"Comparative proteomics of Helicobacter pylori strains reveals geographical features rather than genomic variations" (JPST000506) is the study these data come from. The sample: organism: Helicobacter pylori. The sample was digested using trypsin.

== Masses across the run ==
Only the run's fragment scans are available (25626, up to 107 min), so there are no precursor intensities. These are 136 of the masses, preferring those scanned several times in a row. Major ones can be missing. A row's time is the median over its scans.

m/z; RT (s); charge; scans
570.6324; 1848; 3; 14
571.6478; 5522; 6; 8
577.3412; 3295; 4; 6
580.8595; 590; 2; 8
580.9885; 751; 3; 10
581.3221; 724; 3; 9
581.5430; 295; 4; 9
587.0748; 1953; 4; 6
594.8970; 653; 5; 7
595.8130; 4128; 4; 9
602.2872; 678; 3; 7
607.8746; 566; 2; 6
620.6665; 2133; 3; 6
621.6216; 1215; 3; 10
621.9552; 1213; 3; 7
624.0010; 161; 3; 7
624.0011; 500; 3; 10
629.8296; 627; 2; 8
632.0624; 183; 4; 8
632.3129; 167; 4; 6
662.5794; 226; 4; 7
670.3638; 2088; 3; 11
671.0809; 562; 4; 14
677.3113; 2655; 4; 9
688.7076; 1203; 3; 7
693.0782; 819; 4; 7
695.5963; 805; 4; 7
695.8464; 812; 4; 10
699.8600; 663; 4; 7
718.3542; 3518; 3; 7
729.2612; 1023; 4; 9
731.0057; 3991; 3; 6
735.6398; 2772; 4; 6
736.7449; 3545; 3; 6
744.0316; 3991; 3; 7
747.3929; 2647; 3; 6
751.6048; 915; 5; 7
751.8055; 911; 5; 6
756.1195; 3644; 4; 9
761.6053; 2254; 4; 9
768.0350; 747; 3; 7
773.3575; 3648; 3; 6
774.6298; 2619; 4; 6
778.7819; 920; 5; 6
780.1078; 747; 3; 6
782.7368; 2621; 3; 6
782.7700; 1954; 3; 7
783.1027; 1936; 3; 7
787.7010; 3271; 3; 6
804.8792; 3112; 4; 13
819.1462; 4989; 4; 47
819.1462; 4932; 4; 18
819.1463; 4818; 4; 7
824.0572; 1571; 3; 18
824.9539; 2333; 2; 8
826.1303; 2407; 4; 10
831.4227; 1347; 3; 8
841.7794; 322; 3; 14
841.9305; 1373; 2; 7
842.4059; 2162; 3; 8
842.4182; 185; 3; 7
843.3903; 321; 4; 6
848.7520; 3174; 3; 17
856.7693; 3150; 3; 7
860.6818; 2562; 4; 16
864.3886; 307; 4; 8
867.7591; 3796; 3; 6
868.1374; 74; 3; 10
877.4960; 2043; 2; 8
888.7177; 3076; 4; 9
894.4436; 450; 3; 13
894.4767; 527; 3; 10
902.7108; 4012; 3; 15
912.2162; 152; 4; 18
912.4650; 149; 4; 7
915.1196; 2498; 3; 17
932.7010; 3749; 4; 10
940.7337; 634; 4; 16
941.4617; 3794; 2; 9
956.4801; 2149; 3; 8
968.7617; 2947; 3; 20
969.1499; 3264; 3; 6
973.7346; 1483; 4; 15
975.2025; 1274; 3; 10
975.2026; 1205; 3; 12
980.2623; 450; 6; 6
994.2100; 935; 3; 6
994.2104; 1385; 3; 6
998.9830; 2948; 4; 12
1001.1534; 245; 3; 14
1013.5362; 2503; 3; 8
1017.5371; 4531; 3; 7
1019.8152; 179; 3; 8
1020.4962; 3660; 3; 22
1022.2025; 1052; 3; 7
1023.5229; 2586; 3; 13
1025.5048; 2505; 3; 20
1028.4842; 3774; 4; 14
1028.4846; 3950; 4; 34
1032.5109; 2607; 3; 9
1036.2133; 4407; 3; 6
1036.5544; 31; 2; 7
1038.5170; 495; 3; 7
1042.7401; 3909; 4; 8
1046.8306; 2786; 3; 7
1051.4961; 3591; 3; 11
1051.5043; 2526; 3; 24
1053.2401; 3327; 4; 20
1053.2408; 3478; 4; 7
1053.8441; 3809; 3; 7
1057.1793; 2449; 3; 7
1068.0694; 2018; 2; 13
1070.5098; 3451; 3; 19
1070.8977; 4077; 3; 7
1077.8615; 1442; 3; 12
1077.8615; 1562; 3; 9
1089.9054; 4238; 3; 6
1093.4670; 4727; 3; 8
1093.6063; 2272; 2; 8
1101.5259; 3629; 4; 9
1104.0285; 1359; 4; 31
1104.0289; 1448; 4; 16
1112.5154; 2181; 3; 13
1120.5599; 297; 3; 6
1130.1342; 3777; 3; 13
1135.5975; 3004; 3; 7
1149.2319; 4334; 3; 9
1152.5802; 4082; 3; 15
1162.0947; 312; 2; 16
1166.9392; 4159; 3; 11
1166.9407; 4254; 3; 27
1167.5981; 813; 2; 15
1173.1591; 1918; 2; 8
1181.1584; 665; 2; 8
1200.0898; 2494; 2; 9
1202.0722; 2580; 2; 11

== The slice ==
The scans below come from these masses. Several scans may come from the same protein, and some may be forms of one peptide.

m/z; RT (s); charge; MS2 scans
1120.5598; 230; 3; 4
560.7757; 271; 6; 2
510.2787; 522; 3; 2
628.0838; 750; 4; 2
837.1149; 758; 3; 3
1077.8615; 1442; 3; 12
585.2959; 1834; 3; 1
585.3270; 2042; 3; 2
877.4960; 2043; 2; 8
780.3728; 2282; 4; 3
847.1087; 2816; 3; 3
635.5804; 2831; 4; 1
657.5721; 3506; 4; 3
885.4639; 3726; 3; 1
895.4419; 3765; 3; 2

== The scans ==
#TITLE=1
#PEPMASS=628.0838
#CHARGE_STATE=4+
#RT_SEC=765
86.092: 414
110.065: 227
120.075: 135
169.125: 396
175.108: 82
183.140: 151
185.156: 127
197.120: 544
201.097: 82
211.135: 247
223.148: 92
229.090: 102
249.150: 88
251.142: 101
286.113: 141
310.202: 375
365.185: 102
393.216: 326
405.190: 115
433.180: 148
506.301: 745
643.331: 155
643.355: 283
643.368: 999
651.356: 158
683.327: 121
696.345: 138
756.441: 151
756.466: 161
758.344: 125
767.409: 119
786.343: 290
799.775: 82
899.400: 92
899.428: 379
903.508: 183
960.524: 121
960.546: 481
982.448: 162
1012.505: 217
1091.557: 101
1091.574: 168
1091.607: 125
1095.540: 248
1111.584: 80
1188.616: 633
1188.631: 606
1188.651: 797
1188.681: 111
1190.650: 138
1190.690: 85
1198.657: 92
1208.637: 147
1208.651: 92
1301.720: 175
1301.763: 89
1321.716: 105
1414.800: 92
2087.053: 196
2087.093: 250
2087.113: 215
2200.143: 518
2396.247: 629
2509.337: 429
Peak labels: none made
Leading candidate: not identified

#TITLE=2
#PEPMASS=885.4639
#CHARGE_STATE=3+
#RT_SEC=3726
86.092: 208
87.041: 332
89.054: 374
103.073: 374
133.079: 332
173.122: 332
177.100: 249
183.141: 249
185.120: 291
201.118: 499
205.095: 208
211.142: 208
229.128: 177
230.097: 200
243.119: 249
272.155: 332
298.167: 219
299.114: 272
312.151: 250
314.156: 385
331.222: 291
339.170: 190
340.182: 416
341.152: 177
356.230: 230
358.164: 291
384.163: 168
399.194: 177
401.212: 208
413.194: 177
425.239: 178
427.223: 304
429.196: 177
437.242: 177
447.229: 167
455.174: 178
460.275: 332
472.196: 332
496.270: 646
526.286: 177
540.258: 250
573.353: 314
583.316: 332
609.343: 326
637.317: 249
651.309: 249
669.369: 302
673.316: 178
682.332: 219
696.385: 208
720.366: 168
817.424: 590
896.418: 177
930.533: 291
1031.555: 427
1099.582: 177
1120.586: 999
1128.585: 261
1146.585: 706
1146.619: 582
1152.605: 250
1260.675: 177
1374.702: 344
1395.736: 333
Peak labels: y4+ at 460.275, y5+ at 573.353, y7+ at 817.424, y9+ at 1031.555, y10+ at 1146.585, y12+ at 1374.702, b3+ at 272.155, b13+ at 1395.736, y10-H2O+ at 1128.585, b5-H2O+ at 496.270, b7-H2O+ at 696.385, int(PLE) at 340.182
Leading candidate: SIALELSPLEVQDIDTLEDLELAK (very likely, 90%)

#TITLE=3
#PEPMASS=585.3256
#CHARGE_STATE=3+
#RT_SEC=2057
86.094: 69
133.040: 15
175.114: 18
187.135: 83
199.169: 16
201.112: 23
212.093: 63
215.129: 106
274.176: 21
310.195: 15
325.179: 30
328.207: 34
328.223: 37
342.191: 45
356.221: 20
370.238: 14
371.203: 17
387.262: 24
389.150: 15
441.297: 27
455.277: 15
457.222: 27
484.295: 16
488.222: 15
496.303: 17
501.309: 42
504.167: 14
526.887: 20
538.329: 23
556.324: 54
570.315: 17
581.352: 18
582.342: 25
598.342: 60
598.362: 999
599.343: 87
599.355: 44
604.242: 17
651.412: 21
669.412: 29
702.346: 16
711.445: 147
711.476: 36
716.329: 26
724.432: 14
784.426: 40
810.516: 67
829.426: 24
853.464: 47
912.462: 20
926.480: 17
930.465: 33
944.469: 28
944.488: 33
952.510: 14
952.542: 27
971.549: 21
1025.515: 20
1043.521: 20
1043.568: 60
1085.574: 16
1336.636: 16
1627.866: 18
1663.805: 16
Peak labels: y3+ at 387.262, y4+ at 501.309, y5+ at 598.362, y6+ at 711.445, y6++ at 356.221, y7+ at 810.516, y9+ at 1085.574, b3+ at 328.223, b4+ at 441.297, b5+ at 556.324, b6+ at 669.412, b8+ at 944.469, b9+ at 1043.521, y3-NH3+ at 370.238, b6-H2O+ at 651.412, b9-H2O+ at 1025.515, int(LDID) at 457.222, L/I immonium at 86.094, C(cam) immonium at 133.040
Leading candidate: TLLLDIDC(+57.02)VIPNIVR (near certain, 99%)

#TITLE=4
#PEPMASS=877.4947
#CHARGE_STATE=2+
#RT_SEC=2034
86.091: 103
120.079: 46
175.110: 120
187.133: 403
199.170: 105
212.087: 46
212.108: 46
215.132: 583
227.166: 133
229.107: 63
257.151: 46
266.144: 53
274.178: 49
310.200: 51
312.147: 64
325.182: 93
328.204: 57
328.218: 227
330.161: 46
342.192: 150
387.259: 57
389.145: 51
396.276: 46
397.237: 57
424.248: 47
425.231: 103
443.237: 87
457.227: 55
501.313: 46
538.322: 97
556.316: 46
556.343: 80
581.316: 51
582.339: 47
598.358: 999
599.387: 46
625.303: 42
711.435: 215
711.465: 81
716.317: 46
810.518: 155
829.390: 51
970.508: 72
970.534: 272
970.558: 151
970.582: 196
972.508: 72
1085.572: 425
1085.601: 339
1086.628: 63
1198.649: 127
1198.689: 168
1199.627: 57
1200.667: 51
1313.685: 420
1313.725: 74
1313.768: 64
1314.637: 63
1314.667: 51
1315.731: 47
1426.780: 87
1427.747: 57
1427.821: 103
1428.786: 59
The same neutral mass as scan 3, at another charge and at about the same time. The peaks in common include scan 3's b3+, y4+, y5+, y7+ and y9+.
Peak labels: y4+ at 501.313, y5+ at 598.358, y6+ at 711.465, y7+ at 810.518, y8+ at 970.558, y9+ at 1085.572, y10+ at 1198.649, y11+ at 1313.685, y12+ at 1426.780, b3+ at 328.218, b5+ at 556.343, b5-H2O+ at 538.322, int(IDC(+57.02)) at 389.145, int(LDID) at 457.227
Leading candidate: TLLLDIDC(+57.02)VIPNIVR (near certain, 99%)

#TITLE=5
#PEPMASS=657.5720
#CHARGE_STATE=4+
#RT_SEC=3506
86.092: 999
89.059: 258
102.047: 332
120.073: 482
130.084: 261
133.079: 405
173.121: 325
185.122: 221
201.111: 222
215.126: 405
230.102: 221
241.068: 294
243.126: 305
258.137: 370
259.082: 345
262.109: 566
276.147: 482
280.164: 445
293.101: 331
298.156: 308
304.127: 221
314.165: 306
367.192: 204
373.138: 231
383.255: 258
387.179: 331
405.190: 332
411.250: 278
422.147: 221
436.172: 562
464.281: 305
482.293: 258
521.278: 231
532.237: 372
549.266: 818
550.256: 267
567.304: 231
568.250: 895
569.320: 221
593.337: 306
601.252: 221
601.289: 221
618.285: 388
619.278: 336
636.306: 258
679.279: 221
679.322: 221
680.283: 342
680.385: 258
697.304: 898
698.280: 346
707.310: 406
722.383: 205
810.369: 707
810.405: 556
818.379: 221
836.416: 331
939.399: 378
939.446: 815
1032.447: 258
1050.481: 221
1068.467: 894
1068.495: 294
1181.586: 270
Peak labels: y3+ at 405.190, y4+ at 568.250, y5+ at 697.304, y7+ at 939.446, y8+ at 1068.467, b5+ at 549.266, b6+ at 636.306, b8+ at 836.416, y1-NH3+ at 130.084, y4-H2O+ at 550.256, y5-NH3+ at 680.283, y8-H2O+ at 1050.481, b3-H2O+ at 304.127, b5-NH3+ at 532.237, b6-H2O+ at 618.285, b6-NH3+ at 619.278, int(PSLLA) at 482.293
Leading candidate: SSFNISLSPSLLAEIEEIEYEEK (very likely, 90%)

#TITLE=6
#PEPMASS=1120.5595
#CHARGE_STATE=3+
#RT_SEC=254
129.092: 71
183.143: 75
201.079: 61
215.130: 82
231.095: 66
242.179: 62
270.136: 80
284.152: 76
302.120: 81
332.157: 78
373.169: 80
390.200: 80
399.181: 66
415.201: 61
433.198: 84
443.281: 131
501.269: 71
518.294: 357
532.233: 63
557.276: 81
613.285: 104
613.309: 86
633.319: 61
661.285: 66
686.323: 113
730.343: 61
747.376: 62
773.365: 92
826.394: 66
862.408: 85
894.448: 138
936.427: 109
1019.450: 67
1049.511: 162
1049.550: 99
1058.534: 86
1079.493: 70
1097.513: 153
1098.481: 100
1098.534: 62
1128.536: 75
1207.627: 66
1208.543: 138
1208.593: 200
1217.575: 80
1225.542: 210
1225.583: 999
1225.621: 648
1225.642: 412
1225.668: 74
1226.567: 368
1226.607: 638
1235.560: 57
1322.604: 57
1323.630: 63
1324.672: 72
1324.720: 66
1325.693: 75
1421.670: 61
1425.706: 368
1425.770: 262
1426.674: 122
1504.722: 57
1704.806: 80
Peak labels: y5+ at 633.319, y6+ at 747.376, y7+ at 894.448, y9+ at 1128.536, y10+ at 1225.583, y10++ at 613.309, y11+ at 1324.672, y12+ at 1425.706, b6+ at 686.323, b7+ at 773.365, b8+ at 936.427, b9+ at 1049.511, b11+ at 1235.560, b12+ at 1322.604, b13+ at 1421.670, b15++ at 826.394, y4-NH3+ at 501.269, y6-NH3+ at 730.343, y10-NH3+ at 1208.593, b11-H2O+ at 1217.575, b14-H2O+ at 1504.722, b16-H2O+ at 1704.806, int(PAY) at 332.157, int(KED) at 373.169
Leading candidate: LKEDAESYLGESVTEAVITVPAYFNDSQRK (near certain, 99%)

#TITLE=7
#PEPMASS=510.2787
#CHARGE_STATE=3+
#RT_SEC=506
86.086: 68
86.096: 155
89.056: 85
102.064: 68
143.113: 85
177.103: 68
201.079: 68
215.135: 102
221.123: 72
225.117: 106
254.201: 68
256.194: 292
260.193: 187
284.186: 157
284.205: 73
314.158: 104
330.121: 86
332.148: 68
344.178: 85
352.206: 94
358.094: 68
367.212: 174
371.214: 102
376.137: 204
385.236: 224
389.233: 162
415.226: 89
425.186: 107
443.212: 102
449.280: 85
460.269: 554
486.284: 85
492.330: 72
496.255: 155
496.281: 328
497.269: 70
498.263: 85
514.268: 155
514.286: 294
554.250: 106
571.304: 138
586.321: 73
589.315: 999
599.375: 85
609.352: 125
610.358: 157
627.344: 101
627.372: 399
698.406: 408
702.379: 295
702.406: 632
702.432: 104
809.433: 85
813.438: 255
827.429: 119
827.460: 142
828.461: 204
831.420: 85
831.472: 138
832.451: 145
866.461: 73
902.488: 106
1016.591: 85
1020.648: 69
Peak labels: y2+ at 260.193, y3+ at 389.233, y4+ at 460.269, y5+ at 589.315, y6+ at 702.406, y8+ at 902.488, b4+ at 514.286, b5+ at 627.372, b6+ at 698.406, b7+ at 827.460, y5-H2O+ at 571.304, y7-H2O+ at 813.438, b4-H2O+ at 496.281, b5-H2O+ at 609.352, b7-H2O+ at 809.433, a5+ at 599.375, int(LTE) at 344.178, int(ELAE) at 443.212, L/I immonium at 86.096
Leading candidate: (+57.02)-LLTELAELEAEIK (long shot, 35%) or (+57.02)-LLTELAEIEAEIK (long shot, 35%) or something unlisted (long shot, 30%)
Mass alone cannot separate the I and L versions.

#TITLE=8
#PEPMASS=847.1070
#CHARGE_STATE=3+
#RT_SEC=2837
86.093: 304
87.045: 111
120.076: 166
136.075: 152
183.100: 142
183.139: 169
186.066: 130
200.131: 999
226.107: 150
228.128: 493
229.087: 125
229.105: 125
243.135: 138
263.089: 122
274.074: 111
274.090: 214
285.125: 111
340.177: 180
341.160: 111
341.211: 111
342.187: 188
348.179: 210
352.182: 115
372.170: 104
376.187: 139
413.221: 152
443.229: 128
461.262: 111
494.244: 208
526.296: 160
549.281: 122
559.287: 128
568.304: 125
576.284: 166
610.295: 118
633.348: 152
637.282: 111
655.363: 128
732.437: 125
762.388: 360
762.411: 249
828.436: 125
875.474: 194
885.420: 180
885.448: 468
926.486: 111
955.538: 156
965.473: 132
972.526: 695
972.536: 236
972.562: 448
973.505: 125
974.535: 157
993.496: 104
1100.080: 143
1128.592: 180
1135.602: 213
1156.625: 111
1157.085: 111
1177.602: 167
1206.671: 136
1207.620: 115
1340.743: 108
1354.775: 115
Peak labels: y6+ at 633.348, y7+ at 762.388, y8+ at 875.474, y9+ at 972.536, y10+ at 1135.602, y10++ at 568.304, y19++ at 1100.080, y20++ at 1156.625, y10-H2O++ at 559.287, Y immonium at 136.075
Leading candidate: NIIDFFNKPMLAYPIETALNSK (very likely, 90%)

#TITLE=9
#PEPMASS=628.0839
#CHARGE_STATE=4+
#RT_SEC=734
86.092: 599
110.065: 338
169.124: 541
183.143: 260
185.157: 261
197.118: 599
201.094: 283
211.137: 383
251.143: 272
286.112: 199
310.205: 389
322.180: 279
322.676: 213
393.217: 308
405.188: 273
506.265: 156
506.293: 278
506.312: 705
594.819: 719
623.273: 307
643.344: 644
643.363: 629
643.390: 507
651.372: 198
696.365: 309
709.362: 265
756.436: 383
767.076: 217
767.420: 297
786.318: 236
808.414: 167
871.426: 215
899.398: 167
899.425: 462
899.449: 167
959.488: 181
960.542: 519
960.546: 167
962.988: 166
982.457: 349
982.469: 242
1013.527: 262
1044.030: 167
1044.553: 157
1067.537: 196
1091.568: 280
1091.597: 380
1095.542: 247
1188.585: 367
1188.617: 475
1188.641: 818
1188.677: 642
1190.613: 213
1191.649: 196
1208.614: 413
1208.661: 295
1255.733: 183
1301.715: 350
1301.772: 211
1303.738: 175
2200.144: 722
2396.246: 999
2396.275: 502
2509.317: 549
Peak labels: none made
Leading candidate: no reliable match

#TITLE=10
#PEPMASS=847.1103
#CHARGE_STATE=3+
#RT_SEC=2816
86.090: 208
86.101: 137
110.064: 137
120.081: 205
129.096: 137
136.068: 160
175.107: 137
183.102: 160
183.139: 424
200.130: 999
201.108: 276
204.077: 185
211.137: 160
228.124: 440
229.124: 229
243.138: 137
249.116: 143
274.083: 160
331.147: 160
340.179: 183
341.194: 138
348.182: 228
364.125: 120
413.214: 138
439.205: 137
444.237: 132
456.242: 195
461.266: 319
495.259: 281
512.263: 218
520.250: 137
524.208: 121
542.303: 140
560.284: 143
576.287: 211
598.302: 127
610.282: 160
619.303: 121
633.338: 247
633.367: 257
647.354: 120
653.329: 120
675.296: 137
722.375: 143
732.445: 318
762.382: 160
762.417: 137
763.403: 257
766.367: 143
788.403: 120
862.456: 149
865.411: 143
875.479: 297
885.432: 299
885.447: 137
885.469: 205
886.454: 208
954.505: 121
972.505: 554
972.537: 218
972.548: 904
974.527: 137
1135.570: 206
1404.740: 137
The same precursor as scan 8 and at about the same time. Recurring here: scan 8's y7+, y8+ and y9+.
Peak labels: y3+ at 348.182, y4+ at 461.266, y6+ at 633.367, y7+ at 762.382, y8+ at 875.479, y9+ at 972.537, b4+ at 456.242, b12+ at 1404.740, y4-NH3+ at 444.237, y9-H2O+ at 954.505, y16-H2O++ at 886.454, b8-H2O+ at 974.527, F immonium at 120.081
Leading candidate: NIIDFFNKPMLAYPIETALNSK (very likely, 90%)

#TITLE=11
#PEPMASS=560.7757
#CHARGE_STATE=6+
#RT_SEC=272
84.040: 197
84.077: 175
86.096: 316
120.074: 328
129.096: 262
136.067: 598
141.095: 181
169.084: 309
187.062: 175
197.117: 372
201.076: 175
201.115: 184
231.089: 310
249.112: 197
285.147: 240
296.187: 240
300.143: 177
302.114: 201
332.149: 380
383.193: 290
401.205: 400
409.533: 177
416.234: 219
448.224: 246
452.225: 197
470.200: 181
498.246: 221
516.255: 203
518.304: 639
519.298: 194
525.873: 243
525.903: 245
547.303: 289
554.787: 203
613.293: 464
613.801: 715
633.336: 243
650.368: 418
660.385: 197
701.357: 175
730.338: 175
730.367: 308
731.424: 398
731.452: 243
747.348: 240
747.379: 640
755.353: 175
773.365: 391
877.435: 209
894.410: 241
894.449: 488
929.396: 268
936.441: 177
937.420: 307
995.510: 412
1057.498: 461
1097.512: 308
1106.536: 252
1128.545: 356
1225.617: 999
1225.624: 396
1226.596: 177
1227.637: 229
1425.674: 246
Same neutral mass as scan 6, at another charge and at about the same time. The peaks in common include scan 6's b7+, b8+, y6+, y7+ and y9+.
Peak labels: y4+ at 518.304, y5+ at 633.336, y6+ at 747.379, y7+ at 894.449, y8+ at 1057.498, y9+ at 1128.545, y10+ at 1225.617, y10++ at 613.293, b7+ at 773.365, b8+ at 936.441, b10+ at 1106.536, y6-NH3+ at 730.338, b7-H2O+ at 755.353, b9-H2O++ at 516.255, int(VTEA) at 401.205, L/I immonium at 86.096
Leading candidate: LKEDAESYLGESVTEAVITVPAYFNDSQRK (very likely, 90%)

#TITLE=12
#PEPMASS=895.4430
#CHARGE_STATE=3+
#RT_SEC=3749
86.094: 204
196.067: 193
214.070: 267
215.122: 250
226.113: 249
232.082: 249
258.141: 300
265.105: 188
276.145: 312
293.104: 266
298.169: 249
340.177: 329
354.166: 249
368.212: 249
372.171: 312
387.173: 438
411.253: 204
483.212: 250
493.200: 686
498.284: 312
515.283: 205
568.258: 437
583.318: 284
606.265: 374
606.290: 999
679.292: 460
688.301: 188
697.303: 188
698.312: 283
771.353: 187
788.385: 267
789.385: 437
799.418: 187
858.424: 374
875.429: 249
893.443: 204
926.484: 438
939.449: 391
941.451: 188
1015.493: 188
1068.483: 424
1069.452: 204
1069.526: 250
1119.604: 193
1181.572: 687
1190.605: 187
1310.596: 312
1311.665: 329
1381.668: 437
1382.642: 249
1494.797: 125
Peak labels: y4+ at 568.258, y5+ at 697.303, y7+ at 939.449, y8+ at 1068.483, y9+ at 1181.572, y10+ at 1310.596, b4+ at 493.200, b5+ at 606.290, b8+ at 893.443, b11+ at 1190.605, y2-H2O+ at 258.141, y5-H2O+ at 679.292, b7-H2O+ at 788.385, b7-NH3+ at 789.385, b8-H2O+ at 875.429, L/I immonium at 86.094
Leading candidate: (+57.02)-SSFNISLSPSLLAEIEEIEYEEK (toss-up, 40%) or something unlisted (toss-up, 60%)

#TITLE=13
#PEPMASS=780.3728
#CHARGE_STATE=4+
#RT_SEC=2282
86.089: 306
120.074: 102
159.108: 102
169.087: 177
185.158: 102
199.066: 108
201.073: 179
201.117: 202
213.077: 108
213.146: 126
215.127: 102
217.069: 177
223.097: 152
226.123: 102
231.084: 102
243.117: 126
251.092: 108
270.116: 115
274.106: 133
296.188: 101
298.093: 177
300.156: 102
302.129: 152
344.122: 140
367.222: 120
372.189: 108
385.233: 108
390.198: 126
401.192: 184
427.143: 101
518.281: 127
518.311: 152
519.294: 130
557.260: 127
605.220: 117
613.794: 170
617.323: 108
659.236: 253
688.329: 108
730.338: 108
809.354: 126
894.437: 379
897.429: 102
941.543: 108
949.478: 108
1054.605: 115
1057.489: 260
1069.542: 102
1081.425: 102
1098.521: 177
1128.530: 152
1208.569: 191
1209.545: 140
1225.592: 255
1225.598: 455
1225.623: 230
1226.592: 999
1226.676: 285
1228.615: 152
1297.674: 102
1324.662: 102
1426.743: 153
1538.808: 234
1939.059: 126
Compared with scan 11, this peptide measures about 241.15 Da lighter. The peaks in common include that scan's y4+, y7+, y8+, y9+ and y10+.
Peak labels: y4+ at 518.311, y7+ at 894.437, y8+ at 1057.489, y9+ at 1128.530, y10+ at 1225.598, y11+ at 1324.662, y13+ at 1538.808, b10+ at 1081.425, y6-NH3+ at 730.338, y10-NH3+ at 1208.569, b4-H2O+ at 427.143, int(LGE) at 300.156
Leading candidate: EDAESYLGESVTEAVITVPAYFNDSQRK (very likely, 90%)

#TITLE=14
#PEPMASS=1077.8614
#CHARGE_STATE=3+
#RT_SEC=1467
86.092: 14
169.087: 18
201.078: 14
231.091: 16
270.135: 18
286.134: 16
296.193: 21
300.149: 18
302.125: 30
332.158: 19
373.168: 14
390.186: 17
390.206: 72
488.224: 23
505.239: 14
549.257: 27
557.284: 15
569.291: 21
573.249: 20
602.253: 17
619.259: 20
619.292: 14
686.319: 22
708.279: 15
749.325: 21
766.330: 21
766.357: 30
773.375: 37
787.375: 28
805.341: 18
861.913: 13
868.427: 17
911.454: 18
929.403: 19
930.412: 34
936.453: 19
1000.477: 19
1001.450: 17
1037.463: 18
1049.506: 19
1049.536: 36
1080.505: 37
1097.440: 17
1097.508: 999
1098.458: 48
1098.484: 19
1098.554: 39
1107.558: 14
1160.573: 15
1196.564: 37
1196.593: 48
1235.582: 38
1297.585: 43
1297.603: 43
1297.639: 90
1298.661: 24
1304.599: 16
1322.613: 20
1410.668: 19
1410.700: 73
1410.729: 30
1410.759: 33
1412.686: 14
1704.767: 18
Against scan 6, this peptide measures about 128.09 Da lighter. Shared peaks include scan 6's b7+, b9+, b11+ and b12+. Shifted by that mass, divided by the ion's charge: that scan's y6+ to 619.292 (y5+ here), y7+ to 766.357 (y6+ here), y10+ to 1097.508 (y9+ here), y10++ to 549.257 (y9++ here), y11+ to 1196.564 (y10+ here).
Peak labels: y3+ at 390.206, y4+ at 505.239, y5+ at 619.292, y6+ at 766.357, y7+ at 929.403, y9+ at 1097.508, y9++ at 549.257, y10+ at 1196.564, y11+ at 1297.603, y12+ at 1410.700, b5+ at 557.284, b7+ at 773.375, b9+ at 1049.506, b11+ at 1235.582, b12+ at 1322.613, b16++ at 861.913, b17++ at 911.454, y5-NH3+ at 602.253, y6-NH3+ at 749.325, b12-H2O+ at 1304.599, b16-H2O+ at 1704.767, b21-H2O++ at 1107.558, b24-NH3++ at 1298.661, b26-H2O++ at 1412.686
Leading candidate: LKEDAESYLGESVTEAVITVPAYFNDSQR (near certain, 99%)

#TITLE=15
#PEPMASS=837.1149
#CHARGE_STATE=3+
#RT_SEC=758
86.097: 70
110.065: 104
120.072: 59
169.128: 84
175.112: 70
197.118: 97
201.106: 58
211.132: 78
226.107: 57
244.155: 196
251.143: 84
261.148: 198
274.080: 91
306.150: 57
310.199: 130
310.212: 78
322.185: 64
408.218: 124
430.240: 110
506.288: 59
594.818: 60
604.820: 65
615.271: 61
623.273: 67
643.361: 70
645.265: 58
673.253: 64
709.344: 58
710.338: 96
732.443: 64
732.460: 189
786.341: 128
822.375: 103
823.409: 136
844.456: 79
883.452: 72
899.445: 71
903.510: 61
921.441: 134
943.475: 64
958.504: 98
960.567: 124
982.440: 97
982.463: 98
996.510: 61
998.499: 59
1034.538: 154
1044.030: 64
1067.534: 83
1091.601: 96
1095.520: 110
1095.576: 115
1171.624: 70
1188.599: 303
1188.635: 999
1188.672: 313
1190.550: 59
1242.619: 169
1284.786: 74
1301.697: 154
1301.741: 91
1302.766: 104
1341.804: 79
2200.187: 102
Peak labels: none made
Leading candidate: none found

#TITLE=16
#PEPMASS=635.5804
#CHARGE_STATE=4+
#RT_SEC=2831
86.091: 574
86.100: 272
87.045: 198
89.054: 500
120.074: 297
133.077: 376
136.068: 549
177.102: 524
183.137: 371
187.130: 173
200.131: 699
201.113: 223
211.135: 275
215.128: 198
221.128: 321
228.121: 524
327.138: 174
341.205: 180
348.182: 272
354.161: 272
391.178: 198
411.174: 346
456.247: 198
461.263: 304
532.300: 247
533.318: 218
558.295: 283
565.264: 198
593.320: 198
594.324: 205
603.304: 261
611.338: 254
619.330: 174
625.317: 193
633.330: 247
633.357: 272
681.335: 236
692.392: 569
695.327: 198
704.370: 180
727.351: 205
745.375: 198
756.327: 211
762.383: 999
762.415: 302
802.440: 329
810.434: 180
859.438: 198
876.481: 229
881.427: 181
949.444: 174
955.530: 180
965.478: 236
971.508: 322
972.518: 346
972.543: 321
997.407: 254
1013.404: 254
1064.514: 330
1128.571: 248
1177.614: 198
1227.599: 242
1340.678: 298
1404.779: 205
Same neutral mass as scan 8, at another charge and at about the same time. Shared peaks include that scan's y6+, y7+ and y9+.
Peak labels: y3+ at 348.182, y4+ at 461.263, y5+ at 532.300, y6+ at 633.357, y7+ at 762.383, y9+ at 972.518, b4+ at 456.247, b5+ at 603.304, y7-NH3+ at 745.375
Leading candidate: NIIDFFNKPMLAYPIETALNSK (very likely, 90%)

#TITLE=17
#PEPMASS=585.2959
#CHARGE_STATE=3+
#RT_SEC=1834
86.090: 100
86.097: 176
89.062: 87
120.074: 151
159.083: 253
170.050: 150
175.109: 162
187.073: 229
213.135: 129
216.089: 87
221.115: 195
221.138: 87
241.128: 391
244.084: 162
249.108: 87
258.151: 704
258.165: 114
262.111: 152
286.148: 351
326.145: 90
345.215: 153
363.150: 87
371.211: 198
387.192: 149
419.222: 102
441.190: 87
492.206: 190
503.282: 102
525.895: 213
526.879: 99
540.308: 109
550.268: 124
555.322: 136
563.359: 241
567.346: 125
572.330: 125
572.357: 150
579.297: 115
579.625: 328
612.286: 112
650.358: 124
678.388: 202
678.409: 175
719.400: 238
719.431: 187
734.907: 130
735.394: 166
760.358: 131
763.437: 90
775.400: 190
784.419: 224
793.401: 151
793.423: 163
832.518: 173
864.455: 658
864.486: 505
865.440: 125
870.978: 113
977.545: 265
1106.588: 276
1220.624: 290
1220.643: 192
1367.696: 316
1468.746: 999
Peak labels: y4+ at 563.359, y5+ at 678.388, y6+ at 793.423, y7+ at 864.455, y8+ at 977.545, y9+ at 1106.588, y10+ at 1220.624, y11+ at 1367.696, y12+ at 1468.746, y13++ at 784.419, y6-H2O+ at 775.400, a2+ at 258.165, prec-H2O+++ at 579.297, prec-NH3+++ at 579.625, int(TFNE) at 492.206, L/I immonium at 86.097
Leading candidate: WVTFNEIADDFLKR (near certain, 99%)

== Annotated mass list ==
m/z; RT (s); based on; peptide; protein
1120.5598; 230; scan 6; LKEDAESYLGESVTEAVITVPAYFNDSQRK; dnaK
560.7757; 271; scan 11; LKEDAESYLGESVTEAVITVPAYFNDSQRK; dnaK
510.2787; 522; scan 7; (+57.02)-LLTELAELEAEIK (only a guess); Ribbon-helix-helix protein, CopG family (A0A1V3A560), if the peptide is right
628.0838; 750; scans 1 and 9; not assigned; -
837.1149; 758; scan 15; not assigned; -
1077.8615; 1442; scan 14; LKEDAESYLGESVTEAVITVPAYFNDSQR; dnaK
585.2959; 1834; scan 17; WVTFNEIADDFLKR; pgdA
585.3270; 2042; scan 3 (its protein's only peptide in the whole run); TLLLDIDC(+57.02)VIPNIVR; 5'-3' exonuclease (A0A438ZPR3) (rests on one peptide)
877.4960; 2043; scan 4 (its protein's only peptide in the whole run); TLLLDIDC(+57.02)VIPNIVR; 5'-3' exonuclease (A0A438ZPR3) (rests on one peptide)
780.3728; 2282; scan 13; EDAESYLGESVTEAVITVPAYFNDSQRK; dnaK
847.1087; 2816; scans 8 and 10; NIIDFFNKPMLAYPIETALNSK; a variant or close relative of pseF
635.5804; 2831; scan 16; NIIDFFNKPMLAYPIETALNSK; a variant or close relative of pseF
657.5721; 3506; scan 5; SSFNISLSPSLLAEIEEIEYEEK; Ribbon-helix-helix protein, CopG family (A0A1V3A560)
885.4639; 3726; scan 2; SIALELSPLEVQDIDTLEDLELAK; pseF
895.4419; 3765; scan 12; (+57.02)-SSFNISLSPSLLAEIEEIEYEEK (only a guess); Ribbon-helix-helix protein, CopG family (A0A1V3A560), if the peptide is right

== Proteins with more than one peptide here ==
- Scans 2, 8, 10 and 16: 2 peptides of Pseudaminic acid cytidylyltransferase (pseF, A0A2T6VDD1) or of its close relatives.
- Scans 6, 11, 13 and 14: 3 peptides of Chaperone protein DnaK (dnaK, P55994). These scans cover residues 122-151 of its 620 residues.